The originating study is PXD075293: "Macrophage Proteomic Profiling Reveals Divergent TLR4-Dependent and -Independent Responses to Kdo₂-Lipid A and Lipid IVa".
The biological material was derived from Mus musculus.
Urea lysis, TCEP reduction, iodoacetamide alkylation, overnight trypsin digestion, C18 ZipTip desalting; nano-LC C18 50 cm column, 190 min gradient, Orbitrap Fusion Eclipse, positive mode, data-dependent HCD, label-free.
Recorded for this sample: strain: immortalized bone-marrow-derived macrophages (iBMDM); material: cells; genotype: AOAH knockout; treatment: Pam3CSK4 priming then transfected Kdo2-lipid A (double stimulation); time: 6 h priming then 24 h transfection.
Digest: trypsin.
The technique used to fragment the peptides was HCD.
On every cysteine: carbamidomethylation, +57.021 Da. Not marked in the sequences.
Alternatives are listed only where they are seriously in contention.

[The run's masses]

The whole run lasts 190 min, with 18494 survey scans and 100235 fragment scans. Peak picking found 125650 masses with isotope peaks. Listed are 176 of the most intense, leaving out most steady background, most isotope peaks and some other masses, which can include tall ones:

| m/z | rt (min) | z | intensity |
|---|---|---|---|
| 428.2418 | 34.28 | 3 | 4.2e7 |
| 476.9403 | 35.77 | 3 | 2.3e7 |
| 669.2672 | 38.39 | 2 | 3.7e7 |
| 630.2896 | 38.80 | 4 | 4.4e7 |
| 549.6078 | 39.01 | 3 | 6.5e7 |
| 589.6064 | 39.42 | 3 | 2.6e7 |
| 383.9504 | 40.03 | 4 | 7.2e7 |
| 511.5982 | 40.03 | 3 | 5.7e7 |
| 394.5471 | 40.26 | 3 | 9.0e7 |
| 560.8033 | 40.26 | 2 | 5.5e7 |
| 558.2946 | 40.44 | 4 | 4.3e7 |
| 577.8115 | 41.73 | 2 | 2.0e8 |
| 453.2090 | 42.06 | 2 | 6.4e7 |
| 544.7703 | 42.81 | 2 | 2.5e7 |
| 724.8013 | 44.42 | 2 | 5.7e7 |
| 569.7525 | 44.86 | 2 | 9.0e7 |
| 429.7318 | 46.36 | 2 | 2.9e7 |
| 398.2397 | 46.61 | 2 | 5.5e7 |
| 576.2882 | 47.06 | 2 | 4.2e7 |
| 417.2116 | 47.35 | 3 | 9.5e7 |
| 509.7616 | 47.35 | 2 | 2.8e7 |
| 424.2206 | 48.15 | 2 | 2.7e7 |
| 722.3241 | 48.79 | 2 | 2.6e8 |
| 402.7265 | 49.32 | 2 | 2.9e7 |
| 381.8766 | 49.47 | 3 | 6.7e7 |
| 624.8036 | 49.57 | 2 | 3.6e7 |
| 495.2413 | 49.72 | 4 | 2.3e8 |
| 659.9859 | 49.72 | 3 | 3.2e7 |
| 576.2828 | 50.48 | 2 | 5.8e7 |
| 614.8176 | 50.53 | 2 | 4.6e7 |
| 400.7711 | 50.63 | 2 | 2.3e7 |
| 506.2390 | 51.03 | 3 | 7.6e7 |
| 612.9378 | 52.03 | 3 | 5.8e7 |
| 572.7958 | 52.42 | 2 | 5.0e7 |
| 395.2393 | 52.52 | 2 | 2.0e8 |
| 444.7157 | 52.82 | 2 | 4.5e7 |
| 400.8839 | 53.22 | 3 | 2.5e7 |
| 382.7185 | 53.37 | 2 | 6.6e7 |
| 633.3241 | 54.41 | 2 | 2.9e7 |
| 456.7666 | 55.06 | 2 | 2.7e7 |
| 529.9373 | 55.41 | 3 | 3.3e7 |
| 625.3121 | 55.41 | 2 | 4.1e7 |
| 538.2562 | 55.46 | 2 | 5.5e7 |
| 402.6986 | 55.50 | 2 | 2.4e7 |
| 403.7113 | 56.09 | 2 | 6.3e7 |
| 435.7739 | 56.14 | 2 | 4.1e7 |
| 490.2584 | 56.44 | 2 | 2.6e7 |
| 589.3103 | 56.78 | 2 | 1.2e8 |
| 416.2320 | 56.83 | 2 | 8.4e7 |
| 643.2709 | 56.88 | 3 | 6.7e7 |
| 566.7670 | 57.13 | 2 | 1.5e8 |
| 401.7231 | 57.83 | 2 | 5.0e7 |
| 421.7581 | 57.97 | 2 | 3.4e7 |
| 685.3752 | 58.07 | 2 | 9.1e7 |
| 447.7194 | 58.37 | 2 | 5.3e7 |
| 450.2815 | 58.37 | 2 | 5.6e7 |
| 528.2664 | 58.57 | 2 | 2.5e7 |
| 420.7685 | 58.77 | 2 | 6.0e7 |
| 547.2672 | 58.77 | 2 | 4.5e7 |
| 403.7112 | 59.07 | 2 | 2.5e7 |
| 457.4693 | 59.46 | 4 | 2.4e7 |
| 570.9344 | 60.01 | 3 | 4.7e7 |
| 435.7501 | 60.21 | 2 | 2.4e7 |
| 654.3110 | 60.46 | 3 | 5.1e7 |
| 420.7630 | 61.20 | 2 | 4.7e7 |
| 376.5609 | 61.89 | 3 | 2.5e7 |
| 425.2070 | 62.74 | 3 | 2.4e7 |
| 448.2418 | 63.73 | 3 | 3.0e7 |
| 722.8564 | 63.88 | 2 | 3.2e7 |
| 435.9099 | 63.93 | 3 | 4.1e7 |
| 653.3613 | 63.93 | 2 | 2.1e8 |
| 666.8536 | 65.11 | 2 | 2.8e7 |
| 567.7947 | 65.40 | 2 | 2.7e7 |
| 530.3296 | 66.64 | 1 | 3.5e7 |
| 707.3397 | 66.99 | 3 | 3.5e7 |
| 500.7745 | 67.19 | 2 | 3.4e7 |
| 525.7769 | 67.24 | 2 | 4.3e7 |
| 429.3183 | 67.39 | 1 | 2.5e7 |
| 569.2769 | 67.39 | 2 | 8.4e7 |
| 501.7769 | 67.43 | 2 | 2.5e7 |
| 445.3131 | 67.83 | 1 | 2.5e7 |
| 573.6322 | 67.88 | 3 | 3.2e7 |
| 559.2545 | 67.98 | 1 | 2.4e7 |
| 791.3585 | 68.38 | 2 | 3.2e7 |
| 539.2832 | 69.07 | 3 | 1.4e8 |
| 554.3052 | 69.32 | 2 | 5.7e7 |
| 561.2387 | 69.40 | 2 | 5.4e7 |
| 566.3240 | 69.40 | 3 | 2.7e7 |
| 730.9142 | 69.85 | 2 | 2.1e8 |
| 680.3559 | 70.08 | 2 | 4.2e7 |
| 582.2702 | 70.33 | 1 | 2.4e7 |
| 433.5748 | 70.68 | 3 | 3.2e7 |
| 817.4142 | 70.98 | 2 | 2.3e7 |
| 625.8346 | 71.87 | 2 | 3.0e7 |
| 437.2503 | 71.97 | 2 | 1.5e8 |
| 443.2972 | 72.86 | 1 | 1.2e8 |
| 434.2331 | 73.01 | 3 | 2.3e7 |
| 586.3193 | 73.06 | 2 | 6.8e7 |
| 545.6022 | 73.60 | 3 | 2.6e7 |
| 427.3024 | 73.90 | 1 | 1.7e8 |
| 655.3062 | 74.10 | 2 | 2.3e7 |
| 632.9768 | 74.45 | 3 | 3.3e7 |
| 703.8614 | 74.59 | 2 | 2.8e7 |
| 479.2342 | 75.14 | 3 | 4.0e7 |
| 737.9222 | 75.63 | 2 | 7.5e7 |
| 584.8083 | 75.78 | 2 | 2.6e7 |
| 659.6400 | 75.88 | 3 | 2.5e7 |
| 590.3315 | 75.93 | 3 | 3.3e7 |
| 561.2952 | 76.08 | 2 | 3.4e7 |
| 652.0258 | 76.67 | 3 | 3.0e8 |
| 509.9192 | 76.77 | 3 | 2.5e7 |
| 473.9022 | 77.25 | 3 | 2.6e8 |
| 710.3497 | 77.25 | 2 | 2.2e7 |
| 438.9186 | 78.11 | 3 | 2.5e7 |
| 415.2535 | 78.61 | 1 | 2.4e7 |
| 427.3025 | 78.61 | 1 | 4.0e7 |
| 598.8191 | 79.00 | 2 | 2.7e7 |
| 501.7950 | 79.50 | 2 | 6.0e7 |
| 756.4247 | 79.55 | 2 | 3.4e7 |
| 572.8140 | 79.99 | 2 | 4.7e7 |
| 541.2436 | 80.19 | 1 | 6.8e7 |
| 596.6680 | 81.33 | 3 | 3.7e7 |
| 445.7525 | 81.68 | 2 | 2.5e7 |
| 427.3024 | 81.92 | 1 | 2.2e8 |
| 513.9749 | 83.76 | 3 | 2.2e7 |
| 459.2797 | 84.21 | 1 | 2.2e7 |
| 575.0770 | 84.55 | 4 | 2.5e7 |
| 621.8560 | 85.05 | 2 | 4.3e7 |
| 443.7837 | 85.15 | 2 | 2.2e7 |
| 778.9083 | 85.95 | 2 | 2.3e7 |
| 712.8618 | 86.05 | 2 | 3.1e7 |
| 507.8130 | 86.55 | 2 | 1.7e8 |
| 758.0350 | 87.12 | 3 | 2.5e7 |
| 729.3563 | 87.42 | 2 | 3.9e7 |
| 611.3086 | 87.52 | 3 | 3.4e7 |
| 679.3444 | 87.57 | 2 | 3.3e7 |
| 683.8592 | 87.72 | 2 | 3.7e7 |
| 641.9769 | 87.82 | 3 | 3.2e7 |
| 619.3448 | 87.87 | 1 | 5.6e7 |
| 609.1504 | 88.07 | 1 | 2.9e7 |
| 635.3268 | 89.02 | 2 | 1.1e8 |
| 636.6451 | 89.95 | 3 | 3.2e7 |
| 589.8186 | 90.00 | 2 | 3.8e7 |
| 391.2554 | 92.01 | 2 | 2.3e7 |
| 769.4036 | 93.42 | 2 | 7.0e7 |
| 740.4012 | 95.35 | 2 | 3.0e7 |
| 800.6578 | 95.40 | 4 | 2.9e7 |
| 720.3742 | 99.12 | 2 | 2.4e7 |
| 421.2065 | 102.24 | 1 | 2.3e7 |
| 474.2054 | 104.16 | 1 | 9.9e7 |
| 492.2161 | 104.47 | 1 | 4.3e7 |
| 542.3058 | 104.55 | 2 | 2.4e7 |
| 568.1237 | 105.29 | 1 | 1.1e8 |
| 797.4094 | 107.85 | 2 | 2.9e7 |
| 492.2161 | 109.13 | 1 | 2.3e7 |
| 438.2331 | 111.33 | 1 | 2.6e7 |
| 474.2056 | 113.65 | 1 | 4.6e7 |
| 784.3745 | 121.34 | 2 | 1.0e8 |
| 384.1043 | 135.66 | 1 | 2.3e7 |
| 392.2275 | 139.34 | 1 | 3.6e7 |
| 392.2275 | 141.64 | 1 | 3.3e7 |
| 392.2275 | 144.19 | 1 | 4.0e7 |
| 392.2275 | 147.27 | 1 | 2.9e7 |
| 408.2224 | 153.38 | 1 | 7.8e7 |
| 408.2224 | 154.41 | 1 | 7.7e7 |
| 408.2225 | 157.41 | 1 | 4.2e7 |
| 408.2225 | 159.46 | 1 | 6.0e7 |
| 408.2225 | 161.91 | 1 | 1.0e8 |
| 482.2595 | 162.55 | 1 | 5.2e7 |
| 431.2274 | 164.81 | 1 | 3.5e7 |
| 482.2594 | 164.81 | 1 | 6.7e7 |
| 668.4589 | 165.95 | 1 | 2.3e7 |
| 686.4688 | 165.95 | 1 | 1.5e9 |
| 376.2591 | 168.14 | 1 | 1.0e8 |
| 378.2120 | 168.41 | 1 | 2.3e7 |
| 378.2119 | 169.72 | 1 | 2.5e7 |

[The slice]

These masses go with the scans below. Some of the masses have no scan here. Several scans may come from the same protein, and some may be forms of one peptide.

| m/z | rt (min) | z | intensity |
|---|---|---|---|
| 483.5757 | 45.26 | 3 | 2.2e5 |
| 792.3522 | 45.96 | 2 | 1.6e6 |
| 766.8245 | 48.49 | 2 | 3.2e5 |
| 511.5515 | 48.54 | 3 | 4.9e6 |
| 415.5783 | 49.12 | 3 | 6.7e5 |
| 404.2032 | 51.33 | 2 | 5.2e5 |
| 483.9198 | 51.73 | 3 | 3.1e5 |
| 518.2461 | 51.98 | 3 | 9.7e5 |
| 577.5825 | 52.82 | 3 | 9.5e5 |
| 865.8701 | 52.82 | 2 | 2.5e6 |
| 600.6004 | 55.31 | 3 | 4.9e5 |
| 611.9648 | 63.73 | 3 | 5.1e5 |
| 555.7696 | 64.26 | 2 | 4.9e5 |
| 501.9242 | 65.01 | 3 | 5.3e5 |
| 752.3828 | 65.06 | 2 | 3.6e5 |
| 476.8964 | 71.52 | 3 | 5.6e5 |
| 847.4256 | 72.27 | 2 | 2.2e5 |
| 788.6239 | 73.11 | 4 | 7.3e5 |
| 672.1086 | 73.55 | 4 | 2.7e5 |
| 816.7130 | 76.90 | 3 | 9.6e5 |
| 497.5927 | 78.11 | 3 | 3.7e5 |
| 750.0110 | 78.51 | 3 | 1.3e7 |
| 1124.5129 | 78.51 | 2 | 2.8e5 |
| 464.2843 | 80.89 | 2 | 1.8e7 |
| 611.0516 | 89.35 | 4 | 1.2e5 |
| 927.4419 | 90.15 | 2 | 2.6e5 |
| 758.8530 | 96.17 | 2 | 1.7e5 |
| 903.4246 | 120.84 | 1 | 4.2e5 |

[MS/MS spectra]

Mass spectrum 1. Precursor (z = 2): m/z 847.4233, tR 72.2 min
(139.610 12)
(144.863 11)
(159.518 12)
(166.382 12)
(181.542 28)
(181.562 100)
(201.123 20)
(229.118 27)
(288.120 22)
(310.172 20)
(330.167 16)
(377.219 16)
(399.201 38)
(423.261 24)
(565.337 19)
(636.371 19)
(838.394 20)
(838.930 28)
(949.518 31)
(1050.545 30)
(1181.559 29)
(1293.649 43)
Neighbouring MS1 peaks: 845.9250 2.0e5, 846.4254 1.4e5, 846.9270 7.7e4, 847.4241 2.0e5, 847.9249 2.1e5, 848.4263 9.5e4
Explained peaks: 310.172 y2, 423.261 y3, 565.337 y5, 636.371 y6, 949.518 y9, 1050.545 y10, 1293.649 y12, 229.118 b2, 330.167 b3, 201.123 a2, 288.120 int(TAD)
Interpretation: DITADQTNAQAAALYK - secure, 99%
Source protein: Macrophage-capping protein (Capg, Q99LB4)

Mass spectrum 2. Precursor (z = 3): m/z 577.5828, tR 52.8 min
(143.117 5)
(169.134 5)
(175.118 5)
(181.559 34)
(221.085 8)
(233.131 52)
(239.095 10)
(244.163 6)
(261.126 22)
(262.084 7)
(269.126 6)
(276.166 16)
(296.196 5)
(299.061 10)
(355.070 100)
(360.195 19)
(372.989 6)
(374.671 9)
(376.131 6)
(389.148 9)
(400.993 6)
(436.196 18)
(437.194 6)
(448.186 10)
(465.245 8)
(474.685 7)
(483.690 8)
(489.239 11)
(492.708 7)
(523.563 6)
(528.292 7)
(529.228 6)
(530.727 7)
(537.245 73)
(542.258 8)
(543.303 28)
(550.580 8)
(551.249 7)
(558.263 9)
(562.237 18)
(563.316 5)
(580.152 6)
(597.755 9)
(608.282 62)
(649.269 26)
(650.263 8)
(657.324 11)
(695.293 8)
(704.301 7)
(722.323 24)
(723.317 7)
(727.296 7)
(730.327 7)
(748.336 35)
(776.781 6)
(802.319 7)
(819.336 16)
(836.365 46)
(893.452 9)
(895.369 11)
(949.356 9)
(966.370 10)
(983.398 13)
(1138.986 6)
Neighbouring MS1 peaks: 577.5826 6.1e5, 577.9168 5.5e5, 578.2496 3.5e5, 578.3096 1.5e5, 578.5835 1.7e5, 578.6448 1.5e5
Explained peaks: 175.118 y1, 276.166 y2, 436.196 y3, 537.245 y4, 269.126 y4++, 608.282 y5, 722.323 y6, 836.365 y7, 983.398 y8, 261.126 b2, 360.195 b3, 489.239 b4, 649.269 b5, 748.336 b6, 895.369 b7, 819.336 y7-NH3, 966.370 y8-NH3, 483.690 y8-NH3++, 727.296 y12-NH3++, 296.196 b3-CH4SO, 730.327 b6-H2O, 233.131 a2, 262.084 int(M(+15.99)N), 376.131 int(M(+15.99)NN), 389.148 int(VEC)
Interpretation: M(+15.99)IVECVM(+15.99)NNATCTR - secure, 99%
Source protein: Fatty acid-binding protein 5 (Fabp5, Q05816)

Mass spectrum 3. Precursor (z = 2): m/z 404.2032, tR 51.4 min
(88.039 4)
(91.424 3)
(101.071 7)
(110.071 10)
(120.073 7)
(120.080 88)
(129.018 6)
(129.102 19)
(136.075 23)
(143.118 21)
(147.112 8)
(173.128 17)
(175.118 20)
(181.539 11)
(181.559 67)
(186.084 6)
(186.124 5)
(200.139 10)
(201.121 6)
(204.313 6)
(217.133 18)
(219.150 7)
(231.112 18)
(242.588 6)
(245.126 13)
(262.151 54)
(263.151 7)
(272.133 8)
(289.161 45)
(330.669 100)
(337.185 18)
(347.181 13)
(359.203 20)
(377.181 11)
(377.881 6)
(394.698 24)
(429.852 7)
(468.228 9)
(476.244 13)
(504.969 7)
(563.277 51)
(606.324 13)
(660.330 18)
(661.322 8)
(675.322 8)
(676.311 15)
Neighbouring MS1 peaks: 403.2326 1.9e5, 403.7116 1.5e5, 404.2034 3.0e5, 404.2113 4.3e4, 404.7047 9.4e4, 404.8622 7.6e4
Explained peaks: 175.118 y1, 262.151 y2, 377.181 y3, 476.244 y4, 563.277 y5, 660.330 y6, 330.669 y6++, 245.126 b2, 217.133 a2, 88.039 Imm-D, 120.080 Imm-F
Interpretation: FPSVDSR - secure, 99%
Source protein: Heterogeneous nuclear ribonucleoprotein L (Hnrnpl, G5E924)

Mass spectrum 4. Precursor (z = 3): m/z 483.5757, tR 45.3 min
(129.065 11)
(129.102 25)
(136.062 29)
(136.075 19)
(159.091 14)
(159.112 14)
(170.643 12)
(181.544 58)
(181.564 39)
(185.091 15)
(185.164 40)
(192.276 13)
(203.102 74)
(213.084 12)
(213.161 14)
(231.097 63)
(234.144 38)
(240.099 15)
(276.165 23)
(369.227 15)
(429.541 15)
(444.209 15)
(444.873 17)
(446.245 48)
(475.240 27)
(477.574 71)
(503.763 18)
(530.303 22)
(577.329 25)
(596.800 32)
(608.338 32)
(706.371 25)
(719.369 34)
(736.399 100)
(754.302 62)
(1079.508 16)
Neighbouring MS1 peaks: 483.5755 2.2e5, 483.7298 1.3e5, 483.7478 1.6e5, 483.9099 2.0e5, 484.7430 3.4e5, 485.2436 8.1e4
Explained peaks: 276.165 y2, 577.329 y5, 706.371 y6, 446.245 y8++, 503.763 y9++, 596.800 y10++, 240.099 b2-NH3, 477.574 prec-H2O+++, 159.091 Imm-W
Interpretation: QQWDGKESTITR - secure, 99%
Source protein: Fatty acid-binding protein 5 (Fabp5, Q05816)

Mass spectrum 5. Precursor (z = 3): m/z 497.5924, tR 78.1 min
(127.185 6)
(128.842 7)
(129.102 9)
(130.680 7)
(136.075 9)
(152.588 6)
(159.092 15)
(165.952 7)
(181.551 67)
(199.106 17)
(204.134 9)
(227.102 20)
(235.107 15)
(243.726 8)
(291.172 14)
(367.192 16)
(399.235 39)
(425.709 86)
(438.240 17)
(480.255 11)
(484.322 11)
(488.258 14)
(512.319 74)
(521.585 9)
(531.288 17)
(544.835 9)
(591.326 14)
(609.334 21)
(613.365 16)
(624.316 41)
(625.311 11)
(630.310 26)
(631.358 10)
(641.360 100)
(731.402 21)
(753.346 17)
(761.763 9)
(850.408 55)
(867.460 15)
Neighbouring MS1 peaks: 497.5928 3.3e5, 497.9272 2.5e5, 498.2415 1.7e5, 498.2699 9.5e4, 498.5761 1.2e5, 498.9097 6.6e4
Explained peaks: 204.134 y2, 438.240 y4, 624.316 y5, 850.408 y7, 425.709 y7++, 399.235 b3, 512.319 b4, 641.360 b5, 867.460 b7, 129.102 y1-H2O, 484.322 a4, 613.365 a5, 199.106 int(EP-CO), 227.102 int(EP), 235.107 int(AY), 136.075 Imm-Y, 159.092 Imm-W
Interpretation: RLEIEPEWAYGK - secure, 99%
Source protein: Peptidyl-prolyl cis-trans isomerase FKBP3 (Fkbp3, Q62446)

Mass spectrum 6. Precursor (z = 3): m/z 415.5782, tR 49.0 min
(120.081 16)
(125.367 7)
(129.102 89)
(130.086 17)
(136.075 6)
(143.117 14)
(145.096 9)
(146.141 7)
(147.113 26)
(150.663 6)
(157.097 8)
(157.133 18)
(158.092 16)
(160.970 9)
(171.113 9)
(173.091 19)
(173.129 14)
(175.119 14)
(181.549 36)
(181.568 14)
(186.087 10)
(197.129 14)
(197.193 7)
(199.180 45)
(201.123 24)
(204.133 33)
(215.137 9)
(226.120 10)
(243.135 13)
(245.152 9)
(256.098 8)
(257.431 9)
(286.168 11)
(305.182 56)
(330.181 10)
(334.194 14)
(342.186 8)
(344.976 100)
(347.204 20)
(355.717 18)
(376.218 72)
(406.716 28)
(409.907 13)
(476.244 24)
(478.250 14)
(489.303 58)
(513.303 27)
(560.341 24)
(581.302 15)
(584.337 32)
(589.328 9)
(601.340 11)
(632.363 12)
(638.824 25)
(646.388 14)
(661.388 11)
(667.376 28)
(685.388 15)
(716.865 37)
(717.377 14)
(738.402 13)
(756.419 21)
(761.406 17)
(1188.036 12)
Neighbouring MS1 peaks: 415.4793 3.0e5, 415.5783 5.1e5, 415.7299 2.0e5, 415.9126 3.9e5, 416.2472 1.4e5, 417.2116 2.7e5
Explained peaks: 147.113 y1, 489.303 y5, 245.152 y5++, 560.341 y6, 661.388 y7, 513.303 b5, 584.337 b6, 685.388 b7, 756.419 b8, 129.102 y1-H2O, 130.086 y1-NH3, 201.123 y4-NH3++, 667.376 b7-H2O, 334.194 b7-H2O++, 409.907 prec-NH3+++
Interpretation: KSSLPATAAAVTK - uncertain, 55%; or KSSLPAATAAVTK - outside chance, 20%

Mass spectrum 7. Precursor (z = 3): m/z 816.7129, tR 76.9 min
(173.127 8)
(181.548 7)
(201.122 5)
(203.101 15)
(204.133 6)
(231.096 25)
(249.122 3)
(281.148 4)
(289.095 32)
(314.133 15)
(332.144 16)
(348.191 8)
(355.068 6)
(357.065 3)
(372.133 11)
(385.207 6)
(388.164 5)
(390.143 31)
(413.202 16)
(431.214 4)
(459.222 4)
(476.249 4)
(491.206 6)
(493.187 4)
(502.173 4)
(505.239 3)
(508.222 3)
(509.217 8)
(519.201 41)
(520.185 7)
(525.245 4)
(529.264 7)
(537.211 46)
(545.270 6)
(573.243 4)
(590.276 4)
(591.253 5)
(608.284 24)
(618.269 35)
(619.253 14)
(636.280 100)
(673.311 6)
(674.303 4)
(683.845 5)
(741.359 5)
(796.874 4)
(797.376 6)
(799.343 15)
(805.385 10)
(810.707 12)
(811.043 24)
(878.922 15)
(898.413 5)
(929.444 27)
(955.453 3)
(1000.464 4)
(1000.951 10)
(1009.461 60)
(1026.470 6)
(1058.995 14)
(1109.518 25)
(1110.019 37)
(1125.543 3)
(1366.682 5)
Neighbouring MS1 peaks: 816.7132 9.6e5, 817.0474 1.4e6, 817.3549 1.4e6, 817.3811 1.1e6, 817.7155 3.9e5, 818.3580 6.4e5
Explained peaks: 204.133 y2, 505.239 y4, 898.413 y7, 1026.470 y8, 1125.543 y9, 1366.682 y12, 683.845 y12++, 741.359 y13++, 805.385 y14++, 878.922 y15++, 929.444 y16++, 1009.461 y17++, 1058.995 y18++, 1109.518 y19++, 231.096 b2, 332.144 b3, 431.214 b4, 796.874 y14-NH3++, 1000.951 y17-NH3++, 314.133 b3-H2O, 413.202 b4-H2O, 203.101 a2, 810.707 prec-H2O+++, 811.043 prec-NH3+++, 508.222 int(VCTF), 537.211 int(CTFQ), 797.376 y14-NH3++ isotope, 1110.019 y19++ isotope
Interpretation: TETVCTFQDGALVQHQQWDGK - secure, 99%
Source protein: Fatty acid-binding protein 5 (Fabp5, Q05816)

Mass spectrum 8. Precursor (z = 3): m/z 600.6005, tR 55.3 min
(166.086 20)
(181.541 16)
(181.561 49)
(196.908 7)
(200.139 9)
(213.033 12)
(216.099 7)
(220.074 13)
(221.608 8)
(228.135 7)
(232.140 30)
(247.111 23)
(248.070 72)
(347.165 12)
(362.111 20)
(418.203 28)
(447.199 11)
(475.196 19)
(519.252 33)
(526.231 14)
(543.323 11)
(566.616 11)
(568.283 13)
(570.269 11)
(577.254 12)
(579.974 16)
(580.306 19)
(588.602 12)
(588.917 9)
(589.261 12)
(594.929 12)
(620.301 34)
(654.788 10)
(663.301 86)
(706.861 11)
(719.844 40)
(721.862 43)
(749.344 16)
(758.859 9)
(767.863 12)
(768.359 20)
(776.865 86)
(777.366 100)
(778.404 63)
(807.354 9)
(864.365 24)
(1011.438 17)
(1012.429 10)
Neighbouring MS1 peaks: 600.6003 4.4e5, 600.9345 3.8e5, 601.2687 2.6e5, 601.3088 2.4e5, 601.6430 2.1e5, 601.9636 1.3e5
Explained peaks: 232.140 y2, 347.165 y3, 418.203 y4, 519.252 y5, 620.301 y6, 749.344 y7, 864.365 y8, 1011.438 y9, 570.269 y10++, 663.301 y12++, 719.844 y13++, 776.865 y14++, 248.070 b2, 362.111 b3, 475.196 b4, 526.231 b9++, 654.788 y12-NH3++, 767.863 y14-H2O++, 768.359 y14-NH3++, 220.074 a2, 447.199 a4, 594.929 prec-NH3+++, 200.139 int(NL-CO), 228.135 int(NL), 777.366 y14++ isotope
Interpretation: SCNLGEKFDETTADGR - secure, 99%
Source protein: Fatty acid-binding protein 5 (Fabp5, Q05816)

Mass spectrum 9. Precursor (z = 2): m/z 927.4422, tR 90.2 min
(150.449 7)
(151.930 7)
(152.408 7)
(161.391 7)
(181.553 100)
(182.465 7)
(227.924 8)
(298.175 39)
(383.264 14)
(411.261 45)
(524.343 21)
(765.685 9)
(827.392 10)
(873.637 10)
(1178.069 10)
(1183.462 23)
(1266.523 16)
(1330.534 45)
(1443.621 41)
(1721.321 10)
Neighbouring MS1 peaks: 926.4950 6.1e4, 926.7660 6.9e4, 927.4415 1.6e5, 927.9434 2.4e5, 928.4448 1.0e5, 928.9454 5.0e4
Explained peaks: 1183.462 y10, 1330.534 y11, 1443.621 y12, 298.175 b3, 411.261 b4, 524.343 b5, 383.264 a4
Interpretation: SPLIIFSDCNM(+15.99)ENAVK - probable, 90%
Source protein: 4-trimethylaminobutyraldehyde dehydrogenase (Aldh9a1, Q9JLJ2)

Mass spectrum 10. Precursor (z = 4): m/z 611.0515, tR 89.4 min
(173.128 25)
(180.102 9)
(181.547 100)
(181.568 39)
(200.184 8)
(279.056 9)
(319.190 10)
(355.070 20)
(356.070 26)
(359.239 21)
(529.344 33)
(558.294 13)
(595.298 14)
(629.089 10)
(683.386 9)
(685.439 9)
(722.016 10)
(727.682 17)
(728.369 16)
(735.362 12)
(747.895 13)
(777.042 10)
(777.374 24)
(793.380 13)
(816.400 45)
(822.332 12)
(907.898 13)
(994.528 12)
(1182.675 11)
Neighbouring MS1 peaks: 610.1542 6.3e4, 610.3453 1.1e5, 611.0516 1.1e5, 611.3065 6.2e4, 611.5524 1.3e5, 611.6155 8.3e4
Explained peaks: 359.239 y3, 529.344 y5, 685.439 y7, 683.386 y12++, 747.895 y13++, 727.682 y19+++, 822.332 b13++
Interpretation: LM(+15.99)ESHGFEEYM(+15.99)KELGVGLALR - probable, 90%
Source protein: Fatty acid-binding protein 5 (Fabp5, Q05816)

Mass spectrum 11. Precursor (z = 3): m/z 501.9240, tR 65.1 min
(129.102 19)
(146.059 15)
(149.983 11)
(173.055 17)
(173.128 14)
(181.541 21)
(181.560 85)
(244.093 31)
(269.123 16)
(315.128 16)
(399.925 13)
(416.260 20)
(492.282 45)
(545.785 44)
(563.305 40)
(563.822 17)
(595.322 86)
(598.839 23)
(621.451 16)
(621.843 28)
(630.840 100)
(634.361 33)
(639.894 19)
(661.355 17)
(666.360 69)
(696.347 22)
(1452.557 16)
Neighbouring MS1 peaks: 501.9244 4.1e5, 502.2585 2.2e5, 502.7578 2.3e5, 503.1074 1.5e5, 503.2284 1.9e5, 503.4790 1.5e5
Explained peaks: 416.260 y4, 563.305 y5, 545.785 y9++, 595.322 y10++, 630.840 y11++, 666.360 y12++, 173.055 b2, 244.093 b3, 315.128 b4, 598.839 y11-CH4SO++, 621.843 y11-H2O++, 634.361 y12-CH4SO++
Interpretation: GDAAVREELM(+15.99)AAVR - probable, 90%
Source protein: 26S proteasome non-ATPase regulatory subunit 6 (Psmd6, Q99JI4)

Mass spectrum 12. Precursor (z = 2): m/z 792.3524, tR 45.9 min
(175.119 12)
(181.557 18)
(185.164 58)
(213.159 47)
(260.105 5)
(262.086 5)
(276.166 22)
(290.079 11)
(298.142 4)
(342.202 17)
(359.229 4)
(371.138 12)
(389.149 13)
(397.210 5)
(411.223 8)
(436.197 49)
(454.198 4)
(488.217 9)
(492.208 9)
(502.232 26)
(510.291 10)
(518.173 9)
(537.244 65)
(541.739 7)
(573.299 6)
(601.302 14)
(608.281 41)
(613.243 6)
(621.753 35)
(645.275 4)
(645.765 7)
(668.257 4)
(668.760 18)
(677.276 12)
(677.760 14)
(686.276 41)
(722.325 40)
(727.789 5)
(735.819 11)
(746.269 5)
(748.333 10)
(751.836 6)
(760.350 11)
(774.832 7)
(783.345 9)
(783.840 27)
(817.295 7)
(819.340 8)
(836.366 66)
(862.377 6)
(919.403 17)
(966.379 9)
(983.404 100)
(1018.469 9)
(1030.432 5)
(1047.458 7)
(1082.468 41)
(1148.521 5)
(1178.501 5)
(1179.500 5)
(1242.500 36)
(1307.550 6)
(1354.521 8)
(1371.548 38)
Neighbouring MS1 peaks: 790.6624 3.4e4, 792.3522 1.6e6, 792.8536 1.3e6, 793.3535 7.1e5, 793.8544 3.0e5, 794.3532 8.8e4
Against scan 2, the neutral mass is about 147.04 Da lighter. Shared peaks include that scan's y1, y2, y3, y4, y5, y6, y7 and y8. Moved by the same mass: that scan's b3 to 213.159 (b2 here), b4 to 342.202 (b3 here), b5 to 502.232 (b4 here), b6 to 601.302 (b5 here), b7 to 748.333 (b6 here).
Explained peaks: 175.119 y1, 276.166 y2, 436.197 y3, 537.244 y4, 608.281 y5, 722.325 y6, 836.366 y7, 983.404 y8, 492.208 y8++, 1082.468 y9, 541.739 y9++, 1242.500 y10, 621.753 y10++, 1371.548 y11, 686.276 y11++, 213.159 b2, 342.202 b3, 502.232 b4, 601.302 b5, 748.333 b6, 862.377 b7, 1047.458 b9, 819.340 y7-NH3, 919.403 y8-CH4SO, 966.379 y8-NH3, 1018.469 y9-CH4SO, 1178.501 y10-CH4SO, 613.243 y10-NH3++, 1307.550 y11-CH4SO, 1354.521 y11-NH3, 677.276 y11-H2O++, 677.760 y11-NH3++, 1030.432 b9-NH3, 185.164 a2, 760.350 prec-CH4SO++, 783.345 prec-H2O++, 783.840 prec-NH3++, 260.105 int(CV), 262.086 int(M(+15.99)N), 290.079 int(EC), 371.138 int(VEC-H2O), 389.149 int(VEC), 488.217 int(VECV), 1179.500 y10-CH4SO isotope
Interpretation: IVECVM(+15.99)NNATCTR - secure, 99%
Source protein: Fatty acid-binding protein 5 (Fabp5, Q05816)

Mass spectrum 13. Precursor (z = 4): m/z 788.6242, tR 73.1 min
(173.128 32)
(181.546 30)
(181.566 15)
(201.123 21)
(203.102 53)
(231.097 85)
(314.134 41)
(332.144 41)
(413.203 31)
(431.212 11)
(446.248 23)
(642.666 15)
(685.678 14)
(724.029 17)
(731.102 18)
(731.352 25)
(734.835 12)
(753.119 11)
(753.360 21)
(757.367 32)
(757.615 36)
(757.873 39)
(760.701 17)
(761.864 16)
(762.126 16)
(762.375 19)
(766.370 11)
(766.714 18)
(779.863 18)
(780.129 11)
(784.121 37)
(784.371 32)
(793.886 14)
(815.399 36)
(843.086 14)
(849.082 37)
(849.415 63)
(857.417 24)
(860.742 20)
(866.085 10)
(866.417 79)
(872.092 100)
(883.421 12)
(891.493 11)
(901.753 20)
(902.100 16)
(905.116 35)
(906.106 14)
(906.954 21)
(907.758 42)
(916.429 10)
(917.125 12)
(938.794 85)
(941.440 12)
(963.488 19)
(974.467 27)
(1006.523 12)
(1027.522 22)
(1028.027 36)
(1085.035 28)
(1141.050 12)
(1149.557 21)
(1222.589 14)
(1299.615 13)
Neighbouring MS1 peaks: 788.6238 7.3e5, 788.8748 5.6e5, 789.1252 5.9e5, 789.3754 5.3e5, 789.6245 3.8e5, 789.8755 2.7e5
Explained peaks: nothing assigned
Interpretation: unknown

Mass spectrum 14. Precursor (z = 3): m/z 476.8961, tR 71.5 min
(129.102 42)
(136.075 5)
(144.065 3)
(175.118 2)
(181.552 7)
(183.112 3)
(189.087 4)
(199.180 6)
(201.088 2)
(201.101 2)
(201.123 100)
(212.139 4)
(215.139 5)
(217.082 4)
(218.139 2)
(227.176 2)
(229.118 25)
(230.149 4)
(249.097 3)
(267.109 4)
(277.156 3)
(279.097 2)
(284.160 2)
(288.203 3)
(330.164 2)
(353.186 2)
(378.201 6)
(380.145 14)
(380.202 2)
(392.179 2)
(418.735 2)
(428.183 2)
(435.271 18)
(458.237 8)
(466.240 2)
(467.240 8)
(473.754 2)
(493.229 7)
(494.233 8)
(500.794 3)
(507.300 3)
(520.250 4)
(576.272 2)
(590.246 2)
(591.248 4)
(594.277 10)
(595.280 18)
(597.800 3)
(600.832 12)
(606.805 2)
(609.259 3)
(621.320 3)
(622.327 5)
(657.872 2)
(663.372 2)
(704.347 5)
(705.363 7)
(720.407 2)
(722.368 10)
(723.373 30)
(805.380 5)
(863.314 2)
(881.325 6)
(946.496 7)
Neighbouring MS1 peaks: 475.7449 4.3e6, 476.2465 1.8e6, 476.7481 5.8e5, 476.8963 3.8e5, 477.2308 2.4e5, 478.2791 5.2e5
Explained peaks: 175.118 y1, 288.203 y2, 435.271 y3, 218.139 y3++, 720.407 y6, 946.496 y8, 473.754 y8++, 606.805 y10++, 217.082 b2, 881.325 b8, 597.800 y10-H2O++, 863.314 b8-H2O, 189.087 a2
Interpretation: DTEHPEDGIFIR - probable, 90%
Source protein: Mitotic checkpoint protein BUB3 (Bub3, Q9WVA3)

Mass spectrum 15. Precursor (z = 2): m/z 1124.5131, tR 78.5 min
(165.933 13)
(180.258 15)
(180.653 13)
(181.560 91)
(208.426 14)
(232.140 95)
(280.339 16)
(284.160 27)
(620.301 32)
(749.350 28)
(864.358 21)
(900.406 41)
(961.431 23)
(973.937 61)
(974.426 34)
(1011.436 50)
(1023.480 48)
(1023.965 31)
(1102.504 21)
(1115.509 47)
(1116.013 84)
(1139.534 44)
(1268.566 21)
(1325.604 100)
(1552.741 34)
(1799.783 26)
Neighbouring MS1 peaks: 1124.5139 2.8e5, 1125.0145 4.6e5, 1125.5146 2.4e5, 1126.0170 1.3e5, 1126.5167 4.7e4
Against scan 8, this peptide measures about 448.23 Da heavier. Recurring here: scan 8's y2, y6, y7, y8 and y9.
Explained peaks: 232.140 y2, 620.301 y6, 749.350 y7, 864.358 y8, 1011.436 y9, 1139.534 y10, 1268.566 y11, 1325.604 y12, 1552.741 y14, 1799.783 y16, 900.406 y16++, 973.937 y17++, 1023.480 y18++, 284.160 b3-H2O, 1115.509 prec-H2O++, 1116.013 prec-NH3++
Interpretation: TTVFSCNLGEKFDETTADGR - secure, 99%
Source protein: Fatty acid-binding protein 5 (Fabp5, Q05816)

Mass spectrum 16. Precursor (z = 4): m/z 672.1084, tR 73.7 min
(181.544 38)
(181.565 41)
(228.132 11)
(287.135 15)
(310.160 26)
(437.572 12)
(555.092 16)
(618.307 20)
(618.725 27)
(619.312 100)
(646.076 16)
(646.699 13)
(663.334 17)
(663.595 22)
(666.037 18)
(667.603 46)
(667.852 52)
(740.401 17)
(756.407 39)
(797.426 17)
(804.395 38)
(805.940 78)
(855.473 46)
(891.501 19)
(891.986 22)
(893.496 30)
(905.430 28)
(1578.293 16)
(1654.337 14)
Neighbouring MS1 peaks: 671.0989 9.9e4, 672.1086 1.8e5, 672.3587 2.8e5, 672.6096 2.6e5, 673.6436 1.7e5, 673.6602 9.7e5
Explained peaks: 619.312 y5, 310.160 y5++, 804.395 y7, 905.430 y8, 287.135 b3, 756.407 b14++, 805.940 b15++, 855.473 b16++, 797.426 b15-NH3++, 667.603 prec-H2O++++, 667.852 prec-NH3++++
Interpretation: TANLDKEVNKGDILVVATGQPEM(+15.99)VK - probable, 90%
Source protein: C-1-tetrahydrofolate synthase, cytoplasmic (Mthfd1, Q922D8)

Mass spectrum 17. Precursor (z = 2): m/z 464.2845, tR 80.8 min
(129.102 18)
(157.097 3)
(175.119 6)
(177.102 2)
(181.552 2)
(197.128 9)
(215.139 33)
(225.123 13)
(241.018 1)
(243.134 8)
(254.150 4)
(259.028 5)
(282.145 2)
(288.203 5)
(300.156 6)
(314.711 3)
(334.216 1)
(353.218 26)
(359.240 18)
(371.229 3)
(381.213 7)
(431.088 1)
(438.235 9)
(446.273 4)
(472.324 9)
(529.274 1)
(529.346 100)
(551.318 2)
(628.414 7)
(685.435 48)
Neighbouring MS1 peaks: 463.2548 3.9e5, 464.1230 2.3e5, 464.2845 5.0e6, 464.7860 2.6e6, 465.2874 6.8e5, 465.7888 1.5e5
Compared with scan 10, this peptide measures about 1513.62 Da lighter. Recurring here: scan 10's y3, y5 and y7.
Explained peaks: 175.119 y1, 288.203 y2, 359.240 y3, 472.324 y4, 529.346 y5, 628.414 y6, 314.711 y6++, 685.435 y7, 243.134 b2, 300.156 b3, 225.123 b2-H2O, 282.145 b3-H2O, 381.213 b4-H2O, 438.235 b5-H2O, 551.318 b6-H2O, 215.139 a2, 129.102 int(GV-CO), 157.097 int(GV)
Interpretation: ELGVGLALR - secure, 99%
Source protein: Fatty acid-binding protein 5 (Fabp5, Q05816)

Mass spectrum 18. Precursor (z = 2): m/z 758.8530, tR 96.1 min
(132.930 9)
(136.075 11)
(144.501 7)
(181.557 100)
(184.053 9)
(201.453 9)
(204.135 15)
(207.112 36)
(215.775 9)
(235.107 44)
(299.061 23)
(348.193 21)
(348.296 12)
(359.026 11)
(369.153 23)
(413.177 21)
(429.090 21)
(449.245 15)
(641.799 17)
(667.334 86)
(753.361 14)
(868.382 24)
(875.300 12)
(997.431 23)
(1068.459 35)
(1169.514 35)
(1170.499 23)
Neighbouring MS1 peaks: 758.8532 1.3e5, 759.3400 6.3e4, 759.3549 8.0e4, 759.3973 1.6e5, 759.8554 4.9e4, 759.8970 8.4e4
Explained peaks: 204.135 y2, 753.361 y6, 868.382 y7, 997.431 y8, 1068.459 y9, 1169.514 y10, 641.799 y11++, 235.107 b2, 348.193 b3, 449.245 b4, 207.112 a2
Interpretation: SFLTAEDCFELGK - secure, 99%
Source protein: Prolyl 4-hydroxylase subunit alpha-1 (P4ha1, Q60715)

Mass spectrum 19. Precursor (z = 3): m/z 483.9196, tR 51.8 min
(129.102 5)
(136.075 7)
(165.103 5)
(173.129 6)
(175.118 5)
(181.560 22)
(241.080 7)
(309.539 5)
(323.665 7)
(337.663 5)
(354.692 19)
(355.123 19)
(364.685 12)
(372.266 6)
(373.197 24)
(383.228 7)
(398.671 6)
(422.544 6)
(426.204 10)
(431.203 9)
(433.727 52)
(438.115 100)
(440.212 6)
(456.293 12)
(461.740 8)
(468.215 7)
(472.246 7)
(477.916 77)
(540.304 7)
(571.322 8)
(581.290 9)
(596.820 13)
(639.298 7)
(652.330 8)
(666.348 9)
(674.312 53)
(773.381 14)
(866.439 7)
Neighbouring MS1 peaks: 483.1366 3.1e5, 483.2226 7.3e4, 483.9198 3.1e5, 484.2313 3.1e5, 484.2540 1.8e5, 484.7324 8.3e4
Explained peaks: 175.118 y1, 456.293 y4, 571.322 y5, 354.692 y6++, 866.439 y8, 433.727 y8++, 596.820 y11++, 440.212 b8++, 652.330 y12-H2O++, 241.080 b2-NH3, 355.123 b3-NH3, 468.215 b4-NH3, 477.916 prec-H2O+++
Interpretation: QENLVGTHDAPIR - secure, 99%
Source protein: Mitotic checkpoint protein BUB3 (Bub3, Q9WVA3)

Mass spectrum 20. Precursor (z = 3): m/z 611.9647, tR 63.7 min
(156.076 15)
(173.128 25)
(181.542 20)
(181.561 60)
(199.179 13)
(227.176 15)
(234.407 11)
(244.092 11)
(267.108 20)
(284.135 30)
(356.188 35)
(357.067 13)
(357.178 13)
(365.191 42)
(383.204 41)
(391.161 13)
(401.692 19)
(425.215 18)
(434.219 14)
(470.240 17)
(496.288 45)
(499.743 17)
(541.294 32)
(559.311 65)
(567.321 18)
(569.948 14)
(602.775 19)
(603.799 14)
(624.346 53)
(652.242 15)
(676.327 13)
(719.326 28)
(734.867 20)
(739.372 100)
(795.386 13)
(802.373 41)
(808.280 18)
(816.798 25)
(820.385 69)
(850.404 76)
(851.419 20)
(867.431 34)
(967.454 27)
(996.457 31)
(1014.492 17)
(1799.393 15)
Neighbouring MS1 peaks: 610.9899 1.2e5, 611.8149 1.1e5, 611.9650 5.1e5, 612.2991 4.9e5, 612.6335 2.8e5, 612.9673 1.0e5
Explained peaks: 156.076 y1, 284.135 y2, 383.204 y3, 496.288 y4, 567.321 y5, 624.346 y6, 739.372 y7, 867.431 y8, 434.219 y8++, 1014.492 y9, 559.311 b5, 820.385 b7, 967.454 b8, 267.108 y2-NH3, 365.191 y3-H2O, 850.404 y8-NH3, 425.215 y8-H2O++, 541.294 b5-H2O, 802.373 b7-H2O, 401.692 b7-H2O++, 244.092 int(QD), 357.178 int(DGAL), 391.161 int(FQD)
Interpretation: KTETVCTFQDGALVQH - secure, 99%
Source protein: Fatty acid-binding protein 5 (Fabp5, Q05816)

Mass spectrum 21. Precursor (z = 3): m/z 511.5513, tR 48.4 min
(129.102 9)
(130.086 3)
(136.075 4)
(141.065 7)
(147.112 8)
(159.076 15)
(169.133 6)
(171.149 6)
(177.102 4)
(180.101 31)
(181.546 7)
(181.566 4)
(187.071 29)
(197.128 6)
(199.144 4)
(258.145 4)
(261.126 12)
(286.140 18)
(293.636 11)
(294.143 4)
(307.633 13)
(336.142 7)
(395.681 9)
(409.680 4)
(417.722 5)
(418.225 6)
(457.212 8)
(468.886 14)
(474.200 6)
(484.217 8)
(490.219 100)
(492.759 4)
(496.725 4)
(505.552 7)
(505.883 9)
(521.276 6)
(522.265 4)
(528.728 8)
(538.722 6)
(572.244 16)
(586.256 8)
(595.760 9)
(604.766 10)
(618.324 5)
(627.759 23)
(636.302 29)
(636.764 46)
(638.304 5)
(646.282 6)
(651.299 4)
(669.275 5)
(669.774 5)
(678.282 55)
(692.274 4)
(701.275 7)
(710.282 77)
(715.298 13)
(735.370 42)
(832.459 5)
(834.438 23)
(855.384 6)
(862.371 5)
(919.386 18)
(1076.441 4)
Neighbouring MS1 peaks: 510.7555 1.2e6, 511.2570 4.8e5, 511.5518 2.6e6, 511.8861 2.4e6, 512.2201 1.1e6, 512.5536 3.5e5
Explained peaks: 147.112 y1, 294.143 y2, 457.212 y3, 586.256 y4, 715.298 y5, 862.371 y6, 919.386 y7, 528.728 y8++, 572.244 y9++, 636.764 y10++, 710.282 y11++, 261.126 b2, 307.633 b5++, 336.142 b6++, 409.680 b7++, 474.200 b8++, 1076.441 b9, 538.722 b9++, 129.102 y1-H2O, 130.086 y1-NH3, 651.299 y5-CH4SO, 855.384 y7-CH4SO, 496.725 y8-CH4SO++, 604.766 y10-CH4SO++, 627.759 y10-H2O++, 678.282 y11-CH4SO++, 701.275 y11-H2O++, 197.128 b2-CH4SO, 490.219 prec-CH4SO+++, 505.552 prec-H2O+++, 505.883 prec-NH3+++, 136.075 Imm-Y
Interpretation: LM(+15.99)ESHGFEEYM(+15.99)K - secure, 99%
Source protein: Fatty acid-binding protein 5 (Fabp5, Q05816)

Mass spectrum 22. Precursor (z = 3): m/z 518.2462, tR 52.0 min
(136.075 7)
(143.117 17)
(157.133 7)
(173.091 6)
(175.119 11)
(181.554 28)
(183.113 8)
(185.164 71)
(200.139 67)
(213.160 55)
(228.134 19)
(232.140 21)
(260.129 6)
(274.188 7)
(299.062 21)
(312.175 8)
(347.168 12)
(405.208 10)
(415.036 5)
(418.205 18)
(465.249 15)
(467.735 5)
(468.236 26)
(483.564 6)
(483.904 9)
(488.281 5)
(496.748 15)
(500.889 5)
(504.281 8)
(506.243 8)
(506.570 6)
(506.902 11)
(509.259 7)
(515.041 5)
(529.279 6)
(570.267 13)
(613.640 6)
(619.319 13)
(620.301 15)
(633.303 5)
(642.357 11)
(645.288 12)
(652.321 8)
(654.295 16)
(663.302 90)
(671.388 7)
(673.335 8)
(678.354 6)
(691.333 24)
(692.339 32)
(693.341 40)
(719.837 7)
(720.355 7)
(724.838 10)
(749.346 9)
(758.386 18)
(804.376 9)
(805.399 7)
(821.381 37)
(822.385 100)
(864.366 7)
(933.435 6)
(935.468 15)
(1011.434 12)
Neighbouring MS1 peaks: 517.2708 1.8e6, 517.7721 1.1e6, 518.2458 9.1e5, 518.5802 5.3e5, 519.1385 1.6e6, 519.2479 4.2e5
Relative to scan 8, the neutral mass is about 247.06 Da lighter. Recurring here: that scan's y4, y6, y7, y8, y9, y10++, y12++ and y13++. Shifted by that mass: scan 8's b4 to 228.134 (b2 here).
Explained peaks: 175.119 y1, 232.140 y2, 347.168 y3, 418.205 y4, 260.129 y5++, 620.301 y6, 749.346 y7, 864.366 y8, 1011.434 y9, 570.267 y10++, 663.302 y12++, 719.837 y13++, 228.134 b2, 933.435 b8, 654.295 y12-H2O++, 200.139 a2
Interpretation: NLGEKFDETTADGR - secure, 99%
Source protein: Fatty acid-binding protein 5 (Fabp5, Q05816)

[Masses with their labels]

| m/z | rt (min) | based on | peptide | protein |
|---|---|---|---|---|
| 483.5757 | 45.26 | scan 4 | QQWDGKESTITR | Fabp5 |
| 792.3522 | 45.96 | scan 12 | IVECVM(+15.99)NNATCTR | Fabp5 |
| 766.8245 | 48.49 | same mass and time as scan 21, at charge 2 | LM(+15.99)ESHGFEEYM(+15.99)K | Fabp5 |
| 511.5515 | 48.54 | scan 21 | LM(+15.99)ESHGFEEYM(+15.99)K | Fabp5 |
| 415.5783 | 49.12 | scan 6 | KSSLPATAAAVTK (uncertain) | - |
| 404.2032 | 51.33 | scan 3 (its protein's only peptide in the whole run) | FPSVDSR | Hnrnpl (rests on one peptide) |
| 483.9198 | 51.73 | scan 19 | QENLVGTHDAPIR | Bub3 |
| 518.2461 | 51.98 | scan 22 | NLGEKFDETTADGR | Fabp5 |
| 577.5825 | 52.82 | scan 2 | M(+15.99)IVECVM(+15.99)NNATCTR | Fabp5 |
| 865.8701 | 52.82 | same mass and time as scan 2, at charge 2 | M(+15.99)IVECVM(+15.99)NNATCTR | Fabp5 |
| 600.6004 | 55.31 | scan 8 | SCNLGEKFDETTADGR | Fabp5 |
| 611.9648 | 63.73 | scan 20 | KTETVCTFQDGALVQH | Fabp5 |
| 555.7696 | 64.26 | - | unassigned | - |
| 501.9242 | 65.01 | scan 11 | GDAAVREELM(+15.99)AAVR | Psmd6 |
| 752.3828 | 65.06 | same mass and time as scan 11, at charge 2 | GDAAVREELM(+15.99)AAVR | Psmd6 |
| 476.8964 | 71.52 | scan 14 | DTEHPEDGIFIR | Bub3 |
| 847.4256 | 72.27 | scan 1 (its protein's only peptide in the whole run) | DITADQTNAQAAALYK | Capg (rests on one peptide) |
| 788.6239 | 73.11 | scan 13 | unassigned | - |
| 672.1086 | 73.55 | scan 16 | TANLDKEVNKGDILVVATGQPEM(+15.99)VK | Mthfd1 |
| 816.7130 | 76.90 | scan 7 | TETVCTFQDGALVQHQQWDGK | Fabp5 |
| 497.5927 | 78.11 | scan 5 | RLEIEPEWAYGK | Fkbp3 |
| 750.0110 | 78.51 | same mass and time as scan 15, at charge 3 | TTVFSCNLGEKFDETTADGR | Fabp5 |
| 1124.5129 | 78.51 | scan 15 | TTVFSCNLGEKFDETTADGR | Fabp5 |
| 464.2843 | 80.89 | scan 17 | ELGVGLALR | Fabp5 |
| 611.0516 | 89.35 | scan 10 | LM(+15.99)ESHGFEEYM(+15.99)KELGVGLALR | Fabp5 |
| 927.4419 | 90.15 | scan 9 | SPLIIFSDCNM(+15.99)ENAVK | Aldh9a1 |
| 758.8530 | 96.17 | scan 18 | SFLTAEDCFELGK | P4ha1 |
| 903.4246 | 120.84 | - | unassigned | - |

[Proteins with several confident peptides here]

- Scans 2, 4, 7, 8, 10, 12, 15, 17, 20, 21 and 22: 11 peptides of Fatty acid-binding protein 5 (Fabp5, Q05816). These scans cover residues 13-33, 62-109 and 116-129 of its 135 residues.
- Scans 14 and 19: 2 peptides of Mitotic checkpoint protein BUB3 (Bub3, Q9WVA3). These scans cover residues 88-100 and 303-314 of its 326 residues.